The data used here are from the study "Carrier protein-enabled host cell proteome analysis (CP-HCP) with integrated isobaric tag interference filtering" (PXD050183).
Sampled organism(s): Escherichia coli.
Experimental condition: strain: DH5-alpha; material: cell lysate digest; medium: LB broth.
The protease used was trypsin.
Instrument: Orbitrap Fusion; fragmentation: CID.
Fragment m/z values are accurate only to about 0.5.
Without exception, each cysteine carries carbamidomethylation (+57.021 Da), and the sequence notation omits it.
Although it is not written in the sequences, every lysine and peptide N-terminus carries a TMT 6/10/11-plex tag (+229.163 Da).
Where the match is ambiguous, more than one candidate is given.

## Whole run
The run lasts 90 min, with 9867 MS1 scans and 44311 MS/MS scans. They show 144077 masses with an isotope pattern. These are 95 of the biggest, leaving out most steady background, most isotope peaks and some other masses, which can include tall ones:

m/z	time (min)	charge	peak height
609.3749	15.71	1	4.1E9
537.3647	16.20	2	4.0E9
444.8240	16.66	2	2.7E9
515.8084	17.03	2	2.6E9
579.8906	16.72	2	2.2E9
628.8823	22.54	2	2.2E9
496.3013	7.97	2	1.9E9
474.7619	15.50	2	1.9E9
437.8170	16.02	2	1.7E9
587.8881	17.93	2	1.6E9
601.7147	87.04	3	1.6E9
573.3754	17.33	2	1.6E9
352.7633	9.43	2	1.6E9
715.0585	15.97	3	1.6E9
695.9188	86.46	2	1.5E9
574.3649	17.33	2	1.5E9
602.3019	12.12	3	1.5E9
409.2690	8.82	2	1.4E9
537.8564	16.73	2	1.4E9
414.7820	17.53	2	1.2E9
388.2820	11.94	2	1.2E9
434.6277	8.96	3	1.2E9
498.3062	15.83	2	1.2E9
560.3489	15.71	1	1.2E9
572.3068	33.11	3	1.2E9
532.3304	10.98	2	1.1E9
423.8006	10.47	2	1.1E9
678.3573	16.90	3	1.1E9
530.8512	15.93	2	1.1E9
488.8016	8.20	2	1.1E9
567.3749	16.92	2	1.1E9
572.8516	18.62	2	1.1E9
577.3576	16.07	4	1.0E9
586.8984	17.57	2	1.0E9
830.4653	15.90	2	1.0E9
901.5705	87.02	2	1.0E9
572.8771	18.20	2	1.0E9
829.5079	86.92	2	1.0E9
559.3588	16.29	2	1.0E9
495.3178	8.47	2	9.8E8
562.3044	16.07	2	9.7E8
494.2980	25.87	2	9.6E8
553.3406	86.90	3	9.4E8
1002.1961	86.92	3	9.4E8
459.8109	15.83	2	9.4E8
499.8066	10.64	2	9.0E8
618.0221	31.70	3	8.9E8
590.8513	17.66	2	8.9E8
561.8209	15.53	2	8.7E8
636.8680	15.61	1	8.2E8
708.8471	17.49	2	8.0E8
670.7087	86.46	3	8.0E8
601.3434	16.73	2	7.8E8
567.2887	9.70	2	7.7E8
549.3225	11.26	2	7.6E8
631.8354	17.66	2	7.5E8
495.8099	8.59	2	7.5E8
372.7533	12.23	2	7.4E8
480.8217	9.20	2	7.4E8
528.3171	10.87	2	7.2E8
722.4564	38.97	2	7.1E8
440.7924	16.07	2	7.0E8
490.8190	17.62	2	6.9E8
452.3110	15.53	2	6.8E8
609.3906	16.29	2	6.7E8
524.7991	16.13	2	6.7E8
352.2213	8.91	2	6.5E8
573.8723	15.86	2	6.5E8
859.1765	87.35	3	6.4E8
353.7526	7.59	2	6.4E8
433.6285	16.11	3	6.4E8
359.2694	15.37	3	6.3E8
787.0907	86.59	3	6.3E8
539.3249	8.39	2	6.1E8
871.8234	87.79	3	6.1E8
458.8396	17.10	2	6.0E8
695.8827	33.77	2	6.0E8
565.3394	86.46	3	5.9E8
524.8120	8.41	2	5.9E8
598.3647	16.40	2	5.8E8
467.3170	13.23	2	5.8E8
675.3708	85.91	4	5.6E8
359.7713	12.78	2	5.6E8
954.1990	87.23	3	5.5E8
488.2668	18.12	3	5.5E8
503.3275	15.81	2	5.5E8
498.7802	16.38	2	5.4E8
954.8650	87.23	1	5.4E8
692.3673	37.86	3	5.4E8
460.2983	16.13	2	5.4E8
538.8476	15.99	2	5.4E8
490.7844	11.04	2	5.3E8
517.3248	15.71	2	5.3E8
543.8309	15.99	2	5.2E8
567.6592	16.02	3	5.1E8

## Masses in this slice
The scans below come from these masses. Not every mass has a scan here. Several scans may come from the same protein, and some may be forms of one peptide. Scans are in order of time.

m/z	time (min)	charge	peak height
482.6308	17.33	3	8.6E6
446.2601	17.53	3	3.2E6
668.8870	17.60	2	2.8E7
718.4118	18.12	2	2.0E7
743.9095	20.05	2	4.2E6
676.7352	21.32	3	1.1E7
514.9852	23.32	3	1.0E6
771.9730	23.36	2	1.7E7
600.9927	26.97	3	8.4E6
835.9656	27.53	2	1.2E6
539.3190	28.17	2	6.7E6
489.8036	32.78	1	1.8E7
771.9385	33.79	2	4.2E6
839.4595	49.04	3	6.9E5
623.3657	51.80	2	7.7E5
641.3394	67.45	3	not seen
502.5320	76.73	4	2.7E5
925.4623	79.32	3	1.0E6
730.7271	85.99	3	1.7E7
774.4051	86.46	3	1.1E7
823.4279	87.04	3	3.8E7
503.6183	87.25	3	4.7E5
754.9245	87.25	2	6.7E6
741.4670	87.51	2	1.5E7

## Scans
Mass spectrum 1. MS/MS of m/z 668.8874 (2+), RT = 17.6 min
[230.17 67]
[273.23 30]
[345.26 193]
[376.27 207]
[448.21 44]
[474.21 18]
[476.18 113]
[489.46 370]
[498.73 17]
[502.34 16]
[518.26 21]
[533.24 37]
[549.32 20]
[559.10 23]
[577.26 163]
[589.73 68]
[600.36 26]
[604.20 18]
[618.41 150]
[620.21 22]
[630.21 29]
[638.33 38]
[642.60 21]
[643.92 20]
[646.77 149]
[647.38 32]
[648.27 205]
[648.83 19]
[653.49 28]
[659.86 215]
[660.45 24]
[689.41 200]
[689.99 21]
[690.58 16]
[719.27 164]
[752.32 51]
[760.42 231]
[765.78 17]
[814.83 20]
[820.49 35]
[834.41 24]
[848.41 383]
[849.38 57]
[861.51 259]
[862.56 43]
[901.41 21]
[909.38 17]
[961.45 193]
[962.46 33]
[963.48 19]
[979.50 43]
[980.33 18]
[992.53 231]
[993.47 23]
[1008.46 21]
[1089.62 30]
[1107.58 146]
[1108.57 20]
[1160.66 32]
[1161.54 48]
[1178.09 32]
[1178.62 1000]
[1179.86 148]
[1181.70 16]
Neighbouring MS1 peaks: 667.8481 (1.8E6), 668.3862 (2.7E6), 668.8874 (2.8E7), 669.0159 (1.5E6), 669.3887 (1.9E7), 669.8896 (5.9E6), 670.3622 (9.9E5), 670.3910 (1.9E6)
Explained peaks: 376.27 -> y1+; 489.46 -> y2+; 618.41 -> y3+; 689.41 -> y4+; 760.42 -> y5+; 861.51 -> y6+; 992.53 -> y7+; 345.26 -> b1+; 476.18 -> b2+; 577.26 -> b3+; 648.27 -> b4+; 719.27 -> b5+; 848.41 -> b6+; 961.45 -> b7+; 600.36 -> y3-H2O+; 630.21 -> b4-H2O+; 448.21 -> a2+; 549.32 -> a3+; 659.86 -> prec-H2O++; 849.38 -> b6+ isotope; 862.56 -> y6+ isotope; 962.46 -> b7+ isotope; 993.47 -> y7+ isotope
Best match: DMTAAELK
ID confidence: 99%
From: Aspartate--tRNA ligase (aspS, Q8XCI7)

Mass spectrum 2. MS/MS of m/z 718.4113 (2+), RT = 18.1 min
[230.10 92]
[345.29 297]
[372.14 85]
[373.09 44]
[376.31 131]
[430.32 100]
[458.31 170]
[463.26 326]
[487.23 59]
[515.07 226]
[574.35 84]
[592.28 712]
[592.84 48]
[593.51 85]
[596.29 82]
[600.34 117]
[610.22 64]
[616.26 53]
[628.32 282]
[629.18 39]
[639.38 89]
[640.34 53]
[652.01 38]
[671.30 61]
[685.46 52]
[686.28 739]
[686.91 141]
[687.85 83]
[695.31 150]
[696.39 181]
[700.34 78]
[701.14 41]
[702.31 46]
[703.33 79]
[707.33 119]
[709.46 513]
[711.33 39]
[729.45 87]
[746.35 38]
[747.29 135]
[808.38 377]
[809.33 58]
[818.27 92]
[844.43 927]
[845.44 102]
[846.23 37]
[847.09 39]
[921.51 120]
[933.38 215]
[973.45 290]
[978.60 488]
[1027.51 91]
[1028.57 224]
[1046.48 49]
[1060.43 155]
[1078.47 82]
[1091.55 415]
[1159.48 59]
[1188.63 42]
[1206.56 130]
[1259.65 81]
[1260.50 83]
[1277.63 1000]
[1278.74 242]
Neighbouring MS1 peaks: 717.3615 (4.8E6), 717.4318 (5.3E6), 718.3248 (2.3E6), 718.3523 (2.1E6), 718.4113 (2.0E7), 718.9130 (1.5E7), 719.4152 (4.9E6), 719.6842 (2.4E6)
Explained peaks: 376.31 -> y1+; 463.26 -> y2+; 592.28 -> y3+; 707.33 -> y4+; 808.38 -> y5+; 921.51 -> y6+; 978.60 -> y7+; 1091.55 -> y8+; 458.31 -> b2+; 628.32 -> b4+; 729.45 -> b5+; 844.43 -> b6+; 973.45 -> b7+; 1060.43 -> b8+; 574.35 -> y3-H2O+; 610.22 -> b4-H2O+; 711.33 -> b5-H2O+; 430.32 -> a2+; 487.23 -> a3+; 600.34 -> a4+; 345.29 -> b1+ or y4-H2O++; 709.46 -> prec-H2O++; 629.18 -> b4+ isotope; 809.33 -> y5+ isotope; 845.44 -> b6+ isotope
Best match: DLGLTDESK
ID confidence: 99%
From: Aspartate--tRNA ligase (aspS, Q8XCI7)

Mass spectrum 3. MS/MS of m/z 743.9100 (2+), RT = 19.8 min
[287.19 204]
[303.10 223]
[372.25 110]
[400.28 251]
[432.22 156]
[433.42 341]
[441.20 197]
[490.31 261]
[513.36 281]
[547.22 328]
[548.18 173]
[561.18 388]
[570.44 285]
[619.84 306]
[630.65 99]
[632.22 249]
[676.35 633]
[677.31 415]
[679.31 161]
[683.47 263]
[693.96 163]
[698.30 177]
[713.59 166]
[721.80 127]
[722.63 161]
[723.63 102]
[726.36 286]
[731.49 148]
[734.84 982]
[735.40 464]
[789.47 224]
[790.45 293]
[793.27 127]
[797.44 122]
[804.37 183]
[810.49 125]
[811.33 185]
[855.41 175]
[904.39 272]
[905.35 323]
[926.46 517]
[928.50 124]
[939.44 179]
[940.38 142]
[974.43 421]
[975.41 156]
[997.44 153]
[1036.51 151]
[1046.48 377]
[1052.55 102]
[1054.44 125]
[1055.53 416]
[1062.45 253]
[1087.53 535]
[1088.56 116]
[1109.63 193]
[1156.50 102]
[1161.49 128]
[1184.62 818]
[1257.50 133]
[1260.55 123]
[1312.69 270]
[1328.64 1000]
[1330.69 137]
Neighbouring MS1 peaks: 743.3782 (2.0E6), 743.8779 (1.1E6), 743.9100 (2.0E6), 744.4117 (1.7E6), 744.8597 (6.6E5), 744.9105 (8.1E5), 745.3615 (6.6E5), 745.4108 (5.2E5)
Explained peaks: 303.10 -> y2+; 432.22 -> y3+; 561.18 -> y4+; 804.37 -> y6+; 974.43 -> y8+; 1087.53 -> y9+; 287.19 -> b1+; 400.28 -> b2+; 513.36 -> b3+; 570.44 -> b4+; 683.47 -> b5+; 797.44 -> b6+; 926.46 -> b7+; 1055.53 -> b8+; 1184.62 -> b9+; 1312.69 -> b10+; 372.25 -> a2+; 734.84 -> prec-H2O++; 975.41 -> y8+ isotope; 1088.56 -> y9+ isotope
Best match: GILGINEEEQR
ID confidence: 99%
From: Aspartate--tRNA ligase (aspS, Q8XCI7)

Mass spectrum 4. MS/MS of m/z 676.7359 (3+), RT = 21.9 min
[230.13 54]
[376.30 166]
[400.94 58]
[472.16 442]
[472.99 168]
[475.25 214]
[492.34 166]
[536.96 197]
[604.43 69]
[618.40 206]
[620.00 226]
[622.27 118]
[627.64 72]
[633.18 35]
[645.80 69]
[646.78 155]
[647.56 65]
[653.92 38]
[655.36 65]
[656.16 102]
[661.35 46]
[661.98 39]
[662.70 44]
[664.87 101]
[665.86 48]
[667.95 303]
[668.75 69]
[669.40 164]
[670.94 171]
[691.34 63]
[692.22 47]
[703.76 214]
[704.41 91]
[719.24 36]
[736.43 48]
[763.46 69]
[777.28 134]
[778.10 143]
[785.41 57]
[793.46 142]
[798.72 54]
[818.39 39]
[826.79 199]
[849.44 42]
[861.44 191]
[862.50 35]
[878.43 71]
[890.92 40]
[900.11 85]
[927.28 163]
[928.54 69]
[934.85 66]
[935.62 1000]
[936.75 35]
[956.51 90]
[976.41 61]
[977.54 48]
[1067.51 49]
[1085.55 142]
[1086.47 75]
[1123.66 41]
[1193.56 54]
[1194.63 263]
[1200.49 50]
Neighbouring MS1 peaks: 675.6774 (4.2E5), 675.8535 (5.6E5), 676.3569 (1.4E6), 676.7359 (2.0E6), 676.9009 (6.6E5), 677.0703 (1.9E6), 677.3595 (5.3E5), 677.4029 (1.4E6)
Explained peaks: 376.30 -> y1+; 475.25 -> y2+; 622.27 -> y3+; 736.43 -> y4+; 793.46 -> y5+; 956.51 -> y6+; 1085.55 -> y7+; 1200.49 -> y8+; 472.16 -> b4++; 536.96 -> b5++; 618.40 -> b6++; 646.78 -> b7++; 703.76 -> b8++; 777.28 -> b9++; 826.79 -> b10++; 604.43 -> y3-H2O+; 1067.51 -> y7-H2O+; 670.94 -> prec-H2O+++; 1086.47 -> y7+ isotope
Best match: KQIDEYGNFVK
ID confidence: 99%
From: Aspartate--tRNA ligase (aspS, Q8XCI7)

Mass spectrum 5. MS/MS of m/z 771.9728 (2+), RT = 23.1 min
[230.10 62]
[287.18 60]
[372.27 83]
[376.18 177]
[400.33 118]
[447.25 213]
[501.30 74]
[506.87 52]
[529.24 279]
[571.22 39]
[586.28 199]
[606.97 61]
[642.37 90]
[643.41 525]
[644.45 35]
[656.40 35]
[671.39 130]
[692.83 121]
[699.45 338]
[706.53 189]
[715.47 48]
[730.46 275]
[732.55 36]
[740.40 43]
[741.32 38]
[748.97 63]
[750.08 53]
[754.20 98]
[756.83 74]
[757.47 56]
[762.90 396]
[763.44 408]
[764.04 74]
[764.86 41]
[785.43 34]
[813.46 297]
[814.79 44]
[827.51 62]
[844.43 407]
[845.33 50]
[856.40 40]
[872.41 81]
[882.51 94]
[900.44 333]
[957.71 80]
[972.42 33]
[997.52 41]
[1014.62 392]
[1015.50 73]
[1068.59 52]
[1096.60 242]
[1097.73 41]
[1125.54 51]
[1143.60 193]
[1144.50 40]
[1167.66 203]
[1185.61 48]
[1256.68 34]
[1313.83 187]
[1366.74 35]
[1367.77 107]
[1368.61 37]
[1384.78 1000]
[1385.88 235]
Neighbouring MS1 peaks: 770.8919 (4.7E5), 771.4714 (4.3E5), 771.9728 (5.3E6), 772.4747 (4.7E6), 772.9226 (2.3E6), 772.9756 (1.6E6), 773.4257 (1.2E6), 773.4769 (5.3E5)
Explained peaks: 376.18 -> y1+; 447.25 -> y2+; 643.41 -> y4+; 730.46 -> y5+; 844.43 -> y6+; 957.71 -> y7+; 1014.62 -> y8+; 1143.60 -> y9+; 1256.68 -> y10+; 287.18 -> b1+; 400.33 -> b2+; 529.24 -> b3+; 586.28 -> b4+; 699.45 -> b5+; 813.46 -> b6+; 900.44 -> b7+; 1096.60 -> b9+; 1167.66 -> b10+; 827.51 -> y6-NH3+; 1125.54 -> y9-H2O+; 882.51 -> b7-H2O+; 372.27 -> a2+; 501.30 -> a3+; 671.39 -> a5+; 785.43 -> a6+; 1068.59 -> a9+; 762.90 -> prec-H2O++; 644.45 -> y4+ isotope; 845.33 -> y6+ isotope; 1015.50 -> y8+ isotope; 1097.73 -> b9+ isotope; 1144.50 -> y9+ isotope
Best match: GLEGINSPVAK
ID confidence: 99%
From: Aspartate--tRNA ligase (aspS, Q8XCI7)

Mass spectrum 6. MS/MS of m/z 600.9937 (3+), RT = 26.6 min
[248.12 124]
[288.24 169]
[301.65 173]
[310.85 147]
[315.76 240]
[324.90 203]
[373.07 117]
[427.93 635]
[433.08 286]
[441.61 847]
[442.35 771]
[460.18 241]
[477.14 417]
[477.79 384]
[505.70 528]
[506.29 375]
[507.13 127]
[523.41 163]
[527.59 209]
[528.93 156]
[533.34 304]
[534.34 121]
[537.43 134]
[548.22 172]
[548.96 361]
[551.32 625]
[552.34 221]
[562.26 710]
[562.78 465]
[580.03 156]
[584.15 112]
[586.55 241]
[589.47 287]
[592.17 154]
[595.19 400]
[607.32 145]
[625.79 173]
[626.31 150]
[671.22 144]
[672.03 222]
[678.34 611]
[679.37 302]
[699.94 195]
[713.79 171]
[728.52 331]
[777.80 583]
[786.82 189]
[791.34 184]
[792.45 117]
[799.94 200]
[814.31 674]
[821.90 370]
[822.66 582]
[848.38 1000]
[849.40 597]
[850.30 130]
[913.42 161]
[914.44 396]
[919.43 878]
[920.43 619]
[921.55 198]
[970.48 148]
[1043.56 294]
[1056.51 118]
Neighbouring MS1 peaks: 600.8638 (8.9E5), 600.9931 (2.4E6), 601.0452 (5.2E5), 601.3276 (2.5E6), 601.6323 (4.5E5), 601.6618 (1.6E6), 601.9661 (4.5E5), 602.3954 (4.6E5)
Explained peaks: 460.18 -> y4+; 607.32 -> y5+; 678.34 -> y6+; 791.34 -> y7+; 848.38 -> y8+; 919.43 -> y9+; 1056.51 -> y10+; 528.93 -> y10++; 625.79 -> y12++; 551.32 -> b3+; 441.61 -> b6++; 477.14 -> b7++; 505.70 -> b8++; 562.26 -> b9++; 671.22 -> b11++; 699.94 -> b12++; 814.31 -> b14++; 523.41 -> a3+; 595.19 -> prec-H2O+++; 552.34 -> b3+ isotope; 679.37 -> y6+ isotope; 792.45 -> y7+ isotope; 849.40 -> y8+ isotope; 920.43 -> y9+ isotope
Best match: YGTPPHAGLAFGLDR
ID confidence: 99%
From: Aspartate--tRNA ligase (aspS, Q8XCI7)

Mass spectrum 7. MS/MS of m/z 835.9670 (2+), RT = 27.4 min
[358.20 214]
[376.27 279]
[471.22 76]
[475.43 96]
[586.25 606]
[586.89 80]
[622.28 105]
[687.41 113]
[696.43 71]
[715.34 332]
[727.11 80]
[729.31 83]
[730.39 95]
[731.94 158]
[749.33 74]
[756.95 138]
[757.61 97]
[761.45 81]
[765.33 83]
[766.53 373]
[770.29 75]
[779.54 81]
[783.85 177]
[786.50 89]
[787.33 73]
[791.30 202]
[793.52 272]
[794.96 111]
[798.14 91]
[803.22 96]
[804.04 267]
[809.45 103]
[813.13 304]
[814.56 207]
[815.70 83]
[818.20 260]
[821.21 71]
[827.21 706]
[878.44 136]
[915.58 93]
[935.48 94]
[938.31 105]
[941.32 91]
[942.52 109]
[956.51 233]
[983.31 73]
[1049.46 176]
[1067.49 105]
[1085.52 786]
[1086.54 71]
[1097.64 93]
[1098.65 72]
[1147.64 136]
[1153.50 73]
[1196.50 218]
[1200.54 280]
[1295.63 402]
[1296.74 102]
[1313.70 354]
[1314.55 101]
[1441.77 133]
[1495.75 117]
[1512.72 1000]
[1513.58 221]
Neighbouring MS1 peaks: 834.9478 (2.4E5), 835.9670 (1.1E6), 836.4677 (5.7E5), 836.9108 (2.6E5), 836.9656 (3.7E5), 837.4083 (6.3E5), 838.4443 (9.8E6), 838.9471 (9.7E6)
Compared with scan 4, the neutral mass is about 357.27 Da lighter. Shared peaks include that scan's y1+, y2+, y3+, y5+, y6+, y7+ and y8+.
Explained peaks: 376.27 -> y1+; 475.43 -> y2+; 622.28 -> y3+; 793.52 -> y5+; 956.51 -> y6+; 1085.52 -> y7+; 1200.54 -> y8+; 1313.70 -> y9+; 358.20 -> b1+; 471.22 -> b2+; 586.25 -> b3+; 715.34 -> b4+; 878.44 -> b5+; 935.48 -> b6+; 1049.46 -> b7+; 1196.50 -> b8+; 1295.63 -> b9+; 1067.49 -> y7-H2O+; 687.41 -> a4+; 827.21 -> prec-H2O++; 1086.54 -> y7+ isotope; 1296.74 -> b9+ isotope; 1314.55 -> y9+ isotope
Best match: QIDEYGNFVK
ID confidence: 99%
From: Aspartate--tRNA ligase (aspS, Q8XCI7)

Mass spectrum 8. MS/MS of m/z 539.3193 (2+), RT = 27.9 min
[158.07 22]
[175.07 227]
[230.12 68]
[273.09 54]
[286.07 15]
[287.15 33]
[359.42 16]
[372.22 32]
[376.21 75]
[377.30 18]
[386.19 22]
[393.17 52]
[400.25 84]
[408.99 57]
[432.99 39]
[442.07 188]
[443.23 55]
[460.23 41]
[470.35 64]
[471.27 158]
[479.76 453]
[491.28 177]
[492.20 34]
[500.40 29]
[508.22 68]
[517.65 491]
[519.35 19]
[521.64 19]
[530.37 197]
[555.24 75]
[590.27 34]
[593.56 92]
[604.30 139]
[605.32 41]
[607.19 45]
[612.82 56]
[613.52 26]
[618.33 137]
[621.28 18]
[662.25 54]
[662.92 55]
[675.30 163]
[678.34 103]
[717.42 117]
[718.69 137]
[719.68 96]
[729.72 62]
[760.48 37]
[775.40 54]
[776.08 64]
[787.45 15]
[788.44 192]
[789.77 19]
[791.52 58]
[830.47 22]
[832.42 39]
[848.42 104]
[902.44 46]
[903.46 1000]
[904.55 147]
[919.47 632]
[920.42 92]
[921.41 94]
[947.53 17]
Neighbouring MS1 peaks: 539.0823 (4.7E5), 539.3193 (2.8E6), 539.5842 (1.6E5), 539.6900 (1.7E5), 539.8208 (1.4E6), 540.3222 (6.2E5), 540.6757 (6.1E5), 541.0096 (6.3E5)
Relative to scan 6, the neutral mass is about 723.34 Da lighter. Shared peaks include scan 6's y4+, y5+, y6+ and y7+.
Explained peaks: 175.07 -> y1+; 460.23 -> y4+; 607.19 -> y5+; 678.34 -> y6+; 791.52 -> y7+; 287.15 -> b1+; 400.25 -> b2+; 471.27 -> b3+; 618.33 -> b4+; 675.30 -> b5+; 788.44 -> b6+; 903.46 -> b7+; 158.07 -> y1-NH3+; 273.09 -> y2-NH3+; 386.19 -> y3-NH3+; 372.22 -> a2+; 760.48 -> a6+; 530.37 -> prec-H2O++; 904.55 -> b7+ isotope
Best match: GLAFGLDR
ID confidence: 99%
From: Aspartate--tRNA ligase (aspS, Q8XCI7)

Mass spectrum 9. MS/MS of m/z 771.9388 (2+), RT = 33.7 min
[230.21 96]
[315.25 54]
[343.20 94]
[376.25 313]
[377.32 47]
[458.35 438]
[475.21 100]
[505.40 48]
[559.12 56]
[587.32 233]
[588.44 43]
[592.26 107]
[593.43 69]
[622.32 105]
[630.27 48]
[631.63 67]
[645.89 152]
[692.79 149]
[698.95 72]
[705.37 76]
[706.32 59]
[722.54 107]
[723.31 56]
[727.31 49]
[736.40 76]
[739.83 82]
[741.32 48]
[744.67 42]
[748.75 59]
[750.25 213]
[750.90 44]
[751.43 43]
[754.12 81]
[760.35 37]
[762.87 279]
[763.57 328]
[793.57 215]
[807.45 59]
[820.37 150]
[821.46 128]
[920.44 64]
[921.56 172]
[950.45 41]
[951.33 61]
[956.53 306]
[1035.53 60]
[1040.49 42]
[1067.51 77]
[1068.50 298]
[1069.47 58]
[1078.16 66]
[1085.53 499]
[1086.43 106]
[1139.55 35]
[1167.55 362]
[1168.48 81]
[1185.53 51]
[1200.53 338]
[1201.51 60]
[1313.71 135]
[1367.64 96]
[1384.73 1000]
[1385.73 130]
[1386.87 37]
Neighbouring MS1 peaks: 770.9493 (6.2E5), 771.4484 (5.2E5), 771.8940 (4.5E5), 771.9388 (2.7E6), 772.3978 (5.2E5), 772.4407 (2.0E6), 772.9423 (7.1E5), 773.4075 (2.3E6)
Compared with scan 7, the neutral mass is about 128.06 Da lighter. Shared peaks include that scan's y1+, y2+, y3+, y5+, y6+, y7+ and y8+. Shifted by that mass: scan 7's b2+ to 343.20 (b1+ here), b3+ to 458.35 (b2+ here), b4+ to 587.32 (b3+ here), b5+ to 750.25 (b4+ here), b6+ to 807.45 (b5+ here).
Explained peaks: 376.25 -> y1+; 475.21 -> y2+; 622.32 -> y3+; 736.40 -> y4+; 793.57 -> y5+; 956.53 -> y6+; 1085.53 -> y7+; 1200.53 -> y8+; 343.20 -> b1+; 458.35 -> b2+; 587.32 -> b3+; 750.25 -> b4+; 807.45 -> b5+; 921.56 -> b6+; 1068.50 -> b7+; 1167.55 -> b8+; 1067.51 -> y7-H2O+; 315.25 -> a1+; 1040.49 -> a7+; 1139.55 -> a8+; 762.87 -> prec-H2O++; 377.32 -> y1+ isotope; 588.44 -> b3+ isotope; 1069.47 -> b7+ isotope; 1086.43 -> y7+ isotope; 1168.48 -> b8+ isotope; 1201.51 -> y8+ isotope
Best match: IDEYGNFVK
ID confidence: 99%
From: Aspartate--tRNA ligase (aspS, Q8XCI7)

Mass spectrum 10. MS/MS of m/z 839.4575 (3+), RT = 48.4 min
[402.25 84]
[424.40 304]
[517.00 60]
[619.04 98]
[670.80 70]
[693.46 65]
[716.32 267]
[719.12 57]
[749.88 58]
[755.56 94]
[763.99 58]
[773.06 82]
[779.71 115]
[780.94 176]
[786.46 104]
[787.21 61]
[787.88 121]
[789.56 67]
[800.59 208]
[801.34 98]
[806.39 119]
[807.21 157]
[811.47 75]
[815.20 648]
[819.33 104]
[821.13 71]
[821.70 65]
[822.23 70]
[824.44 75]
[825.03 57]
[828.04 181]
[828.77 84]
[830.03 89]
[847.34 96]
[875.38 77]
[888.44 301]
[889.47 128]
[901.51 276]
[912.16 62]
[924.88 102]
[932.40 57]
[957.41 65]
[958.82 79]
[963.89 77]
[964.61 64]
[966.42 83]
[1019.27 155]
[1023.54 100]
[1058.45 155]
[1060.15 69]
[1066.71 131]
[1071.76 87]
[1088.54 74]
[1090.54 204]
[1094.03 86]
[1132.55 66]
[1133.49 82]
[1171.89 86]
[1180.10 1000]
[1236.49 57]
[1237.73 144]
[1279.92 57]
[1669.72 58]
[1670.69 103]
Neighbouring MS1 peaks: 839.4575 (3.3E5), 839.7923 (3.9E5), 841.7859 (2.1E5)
Explained peaks: 847.34 -> y3+; 424.40 -> y3++; 1090.54 -> y6+; 1237.73 -> y7+; 749.88 -> y9++; 815.20 -> y10++; 958.82 -> y13++; 1058.45 -> y15++; 1094.03 -> y16++; 402.25 -> b2+; 716.32 -> b5+; 888.44 -> b7+; 1019.27 -> b8+; 1132.55 -> b9+; 1669.72 -> b14+; 889.47 -> b7+ isotope
Best match: TAAQDGDMIFFGADNKK
ID confidence: 99%
From: Aspartate--tRNA ligase (aspS, Q8XCI7)

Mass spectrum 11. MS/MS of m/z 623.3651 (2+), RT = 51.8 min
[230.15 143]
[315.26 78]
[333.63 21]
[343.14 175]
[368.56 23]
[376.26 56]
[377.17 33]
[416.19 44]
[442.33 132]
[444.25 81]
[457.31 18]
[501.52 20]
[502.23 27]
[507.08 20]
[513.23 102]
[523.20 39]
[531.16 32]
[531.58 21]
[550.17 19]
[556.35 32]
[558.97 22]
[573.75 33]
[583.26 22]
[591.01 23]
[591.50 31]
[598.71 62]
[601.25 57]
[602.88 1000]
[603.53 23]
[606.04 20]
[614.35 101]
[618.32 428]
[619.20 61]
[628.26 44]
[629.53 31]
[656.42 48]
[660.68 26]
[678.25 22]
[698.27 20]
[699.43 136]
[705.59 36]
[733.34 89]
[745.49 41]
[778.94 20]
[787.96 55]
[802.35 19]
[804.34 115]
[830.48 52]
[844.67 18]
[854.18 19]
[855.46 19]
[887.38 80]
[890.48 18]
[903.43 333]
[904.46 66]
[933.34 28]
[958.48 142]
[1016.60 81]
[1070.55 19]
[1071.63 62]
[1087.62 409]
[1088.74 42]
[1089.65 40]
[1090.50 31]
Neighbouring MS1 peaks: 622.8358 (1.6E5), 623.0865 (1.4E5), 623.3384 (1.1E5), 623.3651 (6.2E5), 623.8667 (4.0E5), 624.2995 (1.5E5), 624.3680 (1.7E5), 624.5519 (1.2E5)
Explained peaks: 416.19 -> y4+; 618.32 -> y6+; 733.34 -> y7+; 804.34 -> y8+; 903.43 -> y9+; 343.14 -> b1+; 442.33 -> b2+; 513.23 -> b3+; 628.26 -> b4+; 699.43 -> b5+; 830.48 -> b6+; 887.38 -> b7+; 958.48 -> b8+; 1071.63 -> b9+; 601.25 -> y6-NH3+; 315.26 -> a1+; 614.35 -> prec-H2O++; 619.20 -> y6+ isotope; 904.46 -> y9+ isotope
Best match: IVADAMGALR
ID confidence: 99%
From: Aspartate--tRNA ligase (aspS, Q8XCI7)

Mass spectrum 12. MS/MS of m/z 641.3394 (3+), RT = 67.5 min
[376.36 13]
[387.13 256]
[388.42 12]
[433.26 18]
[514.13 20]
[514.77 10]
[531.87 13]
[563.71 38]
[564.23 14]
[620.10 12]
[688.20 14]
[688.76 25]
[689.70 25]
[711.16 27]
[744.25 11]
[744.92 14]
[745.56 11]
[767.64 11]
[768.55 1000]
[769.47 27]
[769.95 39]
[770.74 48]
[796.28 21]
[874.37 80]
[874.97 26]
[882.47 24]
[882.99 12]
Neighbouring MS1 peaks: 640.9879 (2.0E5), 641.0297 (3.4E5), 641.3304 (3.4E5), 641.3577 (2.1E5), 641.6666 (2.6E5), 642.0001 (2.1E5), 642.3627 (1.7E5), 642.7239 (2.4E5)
Explained peaks: 387.13 -> y3+; 796.28 -> y6+; 563.71 -> b8++; 768.55 -> b11++; 874.37 -> b13++; 882.47 -> b6-NH3+
Best match: DREGIVQVFFDPDR
ID confidence: 90%
From: Aspartate--tRNA ligase (aspS, Q8XCI7)

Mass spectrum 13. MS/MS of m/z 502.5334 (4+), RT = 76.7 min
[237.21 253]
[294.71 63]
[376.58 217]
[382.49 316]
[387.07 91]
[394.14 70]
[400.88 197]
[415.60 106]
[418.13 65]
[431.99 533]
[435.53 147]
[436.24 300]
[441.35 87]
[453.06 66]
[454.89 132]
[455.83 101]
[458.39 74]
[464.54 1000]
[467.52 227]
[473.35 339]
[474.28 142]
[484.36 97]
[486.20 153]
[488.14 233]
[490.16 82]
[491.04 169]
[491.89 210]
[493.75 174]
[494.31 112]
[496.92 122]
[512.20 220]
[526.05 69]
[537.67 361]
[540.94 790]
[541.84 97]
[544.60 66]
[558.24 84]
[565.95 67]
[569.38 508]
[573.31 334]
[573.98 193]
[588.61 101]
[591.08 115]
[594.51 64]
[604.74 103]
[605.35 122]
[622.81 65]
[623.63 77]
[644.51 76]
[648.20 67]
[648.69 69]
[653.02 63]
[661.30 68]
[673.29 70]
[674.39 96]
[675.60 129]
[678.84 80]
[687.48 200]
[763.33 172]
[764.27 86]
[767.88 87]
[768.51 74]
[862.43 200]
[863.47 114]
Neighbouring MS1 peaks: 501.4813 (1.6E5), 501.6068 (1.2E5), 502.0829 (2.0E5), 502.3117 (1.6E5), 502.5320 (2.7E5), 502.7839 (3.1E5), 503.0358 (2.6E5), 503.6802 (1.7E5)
Explained peaks: 473.35 -> y2+; 237.21 -> y2++; 294.71 -> y3++; 464.54 -> y7++; 573.31 -> y9++; 622.81 -> y10++; 763.33 -> b5+; 382.49 -> b5++; 862.43 -> b6+; 431.99 -> b6++; 540.94 -> b8++; 569.38 -> b9++; 767.88 -> b13++; 674.39 -> b4-H2O+; 644.51 -> b11-H2O++; 474.28 -> y2+ isotope; 764.27 -> b5+ isotope; 863.47 -> b6+ isotope
Best match: SVEFAVFAGPANDPK
ID confidence: 99%
From: Aspartate--tRNA ligase (aspS, Q8XCI7)

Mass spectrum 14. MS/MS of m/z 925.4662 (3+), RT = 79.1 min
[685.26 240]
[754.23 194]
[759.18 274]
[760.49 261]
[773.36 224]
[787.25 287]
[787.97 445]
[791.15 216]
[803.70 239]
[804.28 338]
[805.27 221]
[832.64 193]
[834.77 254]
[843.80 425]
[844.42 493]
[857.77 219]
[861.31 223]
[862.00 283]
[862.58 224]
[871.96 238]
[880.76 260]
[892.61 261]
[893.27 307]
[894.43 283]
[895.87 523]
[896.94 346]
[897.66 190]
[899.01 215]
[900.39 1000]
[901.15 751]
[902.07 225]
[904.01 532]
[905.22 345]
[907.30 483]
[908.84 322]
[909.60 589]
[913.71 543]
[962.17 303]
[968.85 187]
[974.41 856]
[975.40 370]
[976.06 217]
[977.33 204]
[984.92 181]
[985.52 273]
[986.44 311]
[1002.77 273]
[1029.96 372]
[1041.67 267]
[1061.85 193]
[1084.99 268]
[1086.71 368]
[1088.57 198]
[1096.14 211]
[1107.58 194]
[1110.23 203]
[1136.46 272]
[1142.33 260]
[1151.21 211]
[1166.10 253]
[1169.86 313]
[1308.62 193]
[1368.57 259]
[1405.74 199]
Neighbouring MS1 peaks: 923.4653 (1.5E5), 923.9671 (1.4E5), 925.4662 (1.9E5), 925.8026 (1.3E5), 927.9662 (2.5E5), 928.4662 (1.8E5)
Explained peaks: 1088.57 -> y9+; 1405.74 -> y12+; 803.70 -> y14++; 913.71 -> b6+; 1041.67 -> b7+; 1169.86 -> b8+; 759.18 -> b11++; 844.42 -> b13++
Best match: IHNGDM[Oxidation]QQTVFGILGIN[Deamidated]EEEQR
ID confidence: 30%
From: Aspartate--tRNA ligase (aspS, Q8XCI7), if the peptide is right

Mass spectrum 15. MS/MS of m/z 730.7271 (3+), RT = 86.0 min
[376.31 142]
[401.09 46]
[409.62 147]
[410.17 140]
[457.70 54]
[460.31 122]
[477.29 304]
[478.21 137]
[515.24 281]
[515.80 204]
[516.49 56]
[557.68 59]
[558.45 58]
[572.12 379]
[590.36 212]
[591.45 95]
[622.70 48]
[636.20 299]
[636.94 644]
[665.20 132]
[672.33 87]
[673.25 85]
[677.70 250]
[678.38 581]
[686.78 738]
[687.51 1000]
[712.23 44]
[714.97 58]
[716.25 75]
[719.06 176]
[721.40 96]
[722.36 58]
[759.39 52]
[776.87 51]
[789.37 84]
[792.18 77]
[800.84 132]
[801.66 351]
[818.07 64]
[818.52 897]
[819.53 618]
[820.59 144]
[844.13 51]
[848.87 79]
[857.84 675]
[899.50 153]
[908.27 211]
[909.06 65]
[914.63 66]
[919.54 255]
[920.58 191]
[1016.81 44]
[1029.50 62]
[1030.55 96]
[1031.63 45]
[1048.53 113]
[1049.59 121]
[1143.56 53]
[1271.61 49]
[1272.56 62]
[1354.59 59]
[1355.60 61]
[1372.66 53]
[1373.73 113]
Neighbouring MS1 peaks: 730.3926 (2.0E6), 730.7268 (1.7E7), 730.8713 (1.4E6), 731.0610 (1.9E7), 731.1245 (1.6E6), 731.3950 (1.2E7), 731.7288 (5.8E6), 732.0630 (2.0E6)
Explained peaks: 376.31 -> y1+; 477.29 -> y2+; 590.36 -> y3+; 721.40 -> y4+; 818.52 -> y5+; 919.54 -> y6+; 1048.53 -> y7+; 457.70 -> b6++; 1029.50 -> b7+; 515.24 -> b7++; 572.12 -> b8++; 1271.61 -> b9+; 1372.66 -> b10+; 686.78 -> b10++; 800.84 -> b12++; 857.84 -> b13++; 908.27 -> b14++; 1030.55 -> y7-H2O+; 1354.59 -> b10-H2O+; 636.20 -> b9++ or b4-H2O+; 591.45 -> y3+ isotope; 722.36 -> y4+ isotope; 920.58 -> y6+ isotope; 1031.63 -> y7-H2O+ isotope
Best match: DDHGFLDIETPMLTK
ID confidence: 99%
From: Aspartate--tRNA ligase (aspS, Q8XCI7)

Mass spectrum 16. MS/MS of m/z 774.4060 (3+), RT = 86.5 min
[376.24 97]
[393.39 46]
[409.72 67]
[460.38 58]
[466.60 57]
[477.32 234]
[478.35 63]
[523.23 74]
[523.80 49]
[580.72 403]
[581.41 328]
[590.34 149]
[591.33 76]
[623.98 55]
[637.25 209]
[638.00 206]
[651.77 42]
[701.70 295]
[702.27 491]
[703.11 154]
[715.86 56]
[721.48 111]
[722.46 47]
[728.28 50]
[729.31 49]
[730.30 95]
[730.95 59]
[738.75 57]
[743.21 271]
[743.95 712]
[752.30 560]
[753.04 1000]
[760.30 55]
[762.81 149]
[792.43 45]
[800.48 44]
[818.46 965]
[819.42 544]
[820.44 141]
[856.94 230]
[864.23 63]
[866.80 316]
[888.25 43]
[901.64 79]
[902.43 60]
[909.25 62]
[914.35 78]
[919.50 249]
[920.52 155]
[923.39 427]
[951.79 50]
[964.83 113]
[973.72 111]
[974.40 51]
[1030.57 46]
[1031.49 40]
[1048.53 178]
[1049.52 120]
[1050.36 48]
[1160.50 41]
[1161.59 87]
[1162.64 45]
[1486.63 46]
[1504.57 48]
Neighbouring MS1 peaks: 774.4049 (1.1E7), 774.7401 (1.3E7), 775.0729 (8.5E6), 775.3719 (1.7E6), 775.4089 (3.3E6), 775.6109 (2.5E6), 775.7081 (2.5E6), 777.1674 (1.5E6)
Compared with scan 15, the neutral mass is about 131.04 Da heavier. Shared peaks include scan 15's y1+, y2+, y3+, y4+, y5+, y6+ and y7+. Shifted by that mass, divided by the ion's charge: that scan's b6++ to 523.23 (b7++ here), b7+ to 1160.50 (b8+ here), b7++ to 580.72 (b8++ here), b8++ to 637.25 (b9++ here), b10++ to 752.30 (b11++ here).
Explained peaks: 376.24 -> y1+; 477.32 -> y2+; 590.34 -> y3+; 721.48 -> y4+; 818.46 -> y5+; 409.72 -> y5++; 919.50 -> y6+; 1048.53 -> y7+; 1161.59 -> y8+; 581.41 -> y8++; 728.28 -> b4+; 393.39 -> b5++; 466.60 -> b6++; 523.23 -> b7++; 1160.50 -> b8+; 580.72 -> b8++; 637.25 -> b9++; 702.27 -> b10++; 752.30 -> b11++; 866.80 -> b13++; 973.72 -> b15++; 800.48 -> y5-H2O+; 1030.57 -> y7-H2O+; 856.94 -> y13-H2O++; 923.39 -> y14++ or b14++; 478.35 -> y2+ isotope; 722.46 -> y4+ isotope; 819.42 -> y5+ isotope; 920.52 -> y6+ isotope; 1049.52 -> y7+ isotope; 1162.64 -> y8+ isotope
Best match: MDDHGFLDIETPMLTK
ID confidence: 99%
From: Aspartate--tRNA ligase (aspS, Q8XCI7)

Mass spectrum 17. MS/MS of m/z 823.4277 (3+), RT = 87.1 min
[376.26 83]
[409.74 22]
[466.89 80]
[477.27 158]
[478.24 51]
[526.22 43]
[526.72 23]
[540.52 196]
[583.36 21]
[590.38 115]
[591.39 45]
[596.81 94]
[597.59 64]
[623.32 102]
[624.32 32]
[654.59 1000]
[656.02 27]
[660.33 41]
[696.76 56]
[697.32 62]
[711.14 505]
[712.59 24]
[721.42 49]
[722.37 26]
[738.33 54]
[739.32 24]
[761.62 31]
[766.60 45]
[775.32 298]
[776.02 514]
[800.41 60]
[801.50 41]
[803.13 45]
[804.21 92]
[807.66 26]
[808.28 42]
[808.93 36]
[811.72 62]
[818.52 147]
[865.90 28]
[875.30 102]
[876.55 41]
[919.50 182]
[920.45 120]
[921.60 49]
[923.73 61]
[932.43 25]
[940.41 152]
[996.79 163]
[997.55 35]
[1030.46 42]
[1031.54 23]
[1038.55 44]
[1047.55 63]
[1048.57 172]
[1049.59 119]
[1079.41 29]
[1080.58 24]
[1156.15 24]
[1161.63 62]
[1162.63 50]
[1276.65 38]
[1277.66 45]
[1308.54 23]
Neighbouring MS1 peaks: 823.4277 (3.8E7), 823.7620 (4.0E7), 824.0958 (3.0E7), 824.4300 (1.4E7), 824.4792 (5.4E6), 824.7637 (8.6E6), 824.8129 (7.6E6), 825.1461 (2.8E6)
Against scan 16, this peptide measures about 147.07 Da heavier. The peaks in common include scan 16's y2+, y3+, y4+, y5+, y5++, y6+, y7+ and y8+. Moved by the same mass, divided by the ion's charge: that scan's b4+ to 875.30 (b5+ here), b5++ to 466.89 (b6++ here), b6++ to 540.52 (b7++ here), b7++ to 596.81 (b8++ here), b9++ to 711.14 (b10++ here).
Explained peaks: 376.26 -> y1+; 477.27 -> y2+; 590.38 -> y3+; 721.42 -> y4+; 818.52 -> y5+; 409.74 -> y5++; 919.50 -> y6+; 1048.57 -> y7+; 1161.63 -> y8+; 1276.65 -> y9+; 623.32 -> b3+; 738.33 -> b4+; 875.30 -> b5+; 932.43 -> b6+; 466.89 -> b6++; 1079.41 -> b7+; 540.52 -> b7++; 596.81 -> b8++; 711.14 -> b10++; 775.32 -> b11++; 940.41 -> b14++; 996.79 -> b15++; 654.59 -> b9++ or y15+++; 478.24 -> y2+ isotope; 591.39 -> y3+ isotope; 624.32 -> b3+ isotope; 722.37 -> y4+ isotope; 739.32 -> b4+ isotope; 920.45 -> y6+ isotope; 1049.59 -> y7+ isotope; 1080.58 -> b7+ isotope; 1162.63 -> y8+ isotope
Best match: FMDDHGFLDIETPMLTK
ID confidence: 99%
From: Aspartate--tRNA ligase (aspS, Q8XCI7)

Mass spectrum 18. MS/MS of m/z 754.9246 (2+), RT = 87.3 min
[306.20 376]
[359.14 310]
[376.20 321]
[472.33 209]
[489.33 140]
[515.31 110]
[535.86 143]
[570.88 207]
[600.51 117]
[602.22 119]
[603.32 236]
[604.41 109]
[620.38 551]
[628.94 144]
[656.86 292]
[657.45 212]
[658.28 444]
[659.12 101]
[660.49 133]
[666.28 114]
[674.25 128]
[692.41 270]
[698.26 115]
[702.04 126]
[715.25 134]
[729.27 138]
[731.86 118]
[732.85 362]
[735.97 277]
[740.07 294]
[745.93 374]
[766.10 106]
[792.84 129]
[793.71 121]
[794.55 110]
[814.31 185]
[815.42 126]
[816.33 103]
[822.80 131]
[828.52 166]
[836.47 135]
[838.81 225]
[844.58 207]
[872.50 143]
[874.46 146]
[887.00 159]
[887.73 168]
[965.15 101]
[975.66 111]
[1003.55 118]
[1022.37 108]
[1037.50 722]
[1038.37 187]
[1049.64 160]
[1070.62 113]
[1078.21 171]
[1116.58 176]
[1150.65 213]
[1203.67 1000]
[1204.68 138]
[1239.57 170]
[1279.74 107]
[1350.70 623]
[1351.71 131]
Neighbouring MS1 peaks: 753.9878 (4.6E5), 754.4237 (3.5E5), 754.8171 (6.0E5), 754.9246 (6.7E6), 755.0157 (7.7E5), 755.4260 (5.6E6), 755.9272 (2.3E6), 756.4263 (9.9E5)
Explained peaks: 306.20 -> y2+; 515.31 -> b3+; 602.22 -> b4+; 715.25 -> b5+; 828.52 -> b6+; 975.66 -> b7+; 1203.67 -> b9+; 1070.62 -> b8-H2O+; 745.93 -> prec-H2O++; 1204.68 -> b9+ isotope
Best match: DLGSLIFIDMR
ID confidence: 95%
From: Aspartate--tRNA ligase (aspS, Q8XCI7)

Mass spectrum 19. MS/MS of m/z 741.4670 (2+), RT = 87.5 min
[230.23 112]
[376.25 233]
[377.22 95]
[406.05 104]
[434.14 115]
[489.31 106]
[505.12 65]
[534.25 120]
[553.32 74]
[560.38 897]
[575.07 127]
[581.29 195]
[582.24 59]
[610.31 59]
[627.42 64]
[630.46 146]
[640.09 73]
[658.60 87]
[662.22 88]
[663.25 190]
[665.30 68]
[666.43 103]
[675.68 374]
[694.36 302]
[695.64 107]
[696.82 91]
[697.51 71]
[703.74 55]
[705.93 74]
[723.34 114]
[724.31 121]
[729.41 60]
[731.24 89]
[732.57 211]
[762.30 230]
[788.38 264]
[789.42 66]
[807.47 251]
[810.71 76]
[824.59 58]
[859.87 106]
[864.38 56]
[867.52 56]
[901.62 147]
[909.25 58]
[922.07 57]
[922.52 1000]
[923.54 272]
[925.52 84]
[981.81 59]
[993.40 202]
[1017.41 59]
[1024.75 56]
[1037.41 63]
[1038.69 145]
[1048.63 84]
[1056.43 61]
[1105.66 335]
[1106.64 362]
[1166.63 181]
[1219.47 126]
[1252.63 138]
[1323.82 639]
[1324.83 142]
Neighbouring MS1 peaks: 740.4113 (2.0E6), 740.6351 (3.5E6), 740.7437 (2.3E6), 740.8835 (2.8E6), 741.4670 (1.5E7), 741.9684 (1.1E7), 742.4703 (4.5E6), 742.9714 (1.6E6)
Explained peaks: 376.25 -> y1+; 489.31 -> y2+; 560.38 -> y3+; 788.38 -> y5+; 901.62 -> y6+; 1048.63 -> y7+; 1105.66 -> y8+; 377.22 -> b1+; 434.14 -> b2+; 581.29 -> b3+; 694.36 -> b4+; 807.47 -> b5+; 922.52 -> b6+; 993.40 -> b7+; 1106.64 -> b8+; 666.43 -> a4+; 732.57 -> prec-H2O++; 582.24 -> b3+ isotope; 923.54 -> b6+ isotope
Best match: FGFLLDALK
ID confidence: 99%
From: Aspartate--tRNA ligase (aspS, Q8XCI7)

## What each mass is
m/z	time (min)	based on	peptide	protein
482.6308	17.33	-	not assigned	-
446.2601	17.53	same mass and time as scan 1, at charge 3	DMTAAELK	aspS
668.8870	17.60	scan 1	DMTAAELK	aspS
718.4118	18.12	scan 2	DLGLTDESK	aspS
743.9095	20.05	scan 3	GILGINEEEQR	aspS
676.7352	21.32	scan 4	KQIDEYGNFVK	aspS
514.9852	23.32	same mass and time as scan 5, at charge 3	GLEGINSPVAK	aspS
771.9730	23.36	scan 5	GLEGINSPVAK	aspS
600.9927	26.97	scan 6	YGTPPHAGLAFGLDR	aspS
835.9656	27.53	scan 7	QIDEYGNFVK	aspS
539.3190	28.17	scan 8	GLAFGLDR	aspS
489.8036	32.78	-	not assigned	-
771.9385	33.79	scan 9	IDEYGNFVK	aspS
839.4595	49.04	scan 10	TAAQDGDMIFFGADNKK	aspS
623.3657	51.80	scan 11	IVADAMGALR	aspS
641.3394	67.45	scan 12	DREGIVQVFFDPDR	aspS
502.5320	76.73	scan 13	SVEFAVFAGPANDPK	aspS
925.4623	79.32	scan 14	IHNGDM[Oxidation]QQTVFGILGIN[Deamidated]EEEQR (only a guess)	aspS, if the peptide is right
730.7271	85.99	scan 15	DDHGFLDIETPMLTK	aspS
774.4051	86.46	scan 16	MDDHGFLDIETPMLTK	aspS
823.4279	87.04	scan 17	FMDDHGFLDIETPMLTK	aspS
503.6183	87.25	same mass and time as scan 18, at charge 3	DLGSLIFIDMR	aspS
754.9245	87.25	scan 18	DLGSLIFIDMR	aspS
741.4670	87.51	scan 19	FGFLLDALK	aspS

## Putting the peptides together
- Scans 1, 2, 3, 4, 5, 6, 7, 8, 9, 10, 11, 12, 13, 15, 16, 17, 18 and 19: 18 peptides of Aspartate--tRNA ligase (aspS, Q8XCI7). These scans cover residues 29-53, 151-167, 301-315, 332-342, 360-370, 384-410, 416-424, 456-463, 501-511 and 514-537 of its 590 residues. Scan 14 may belong here too.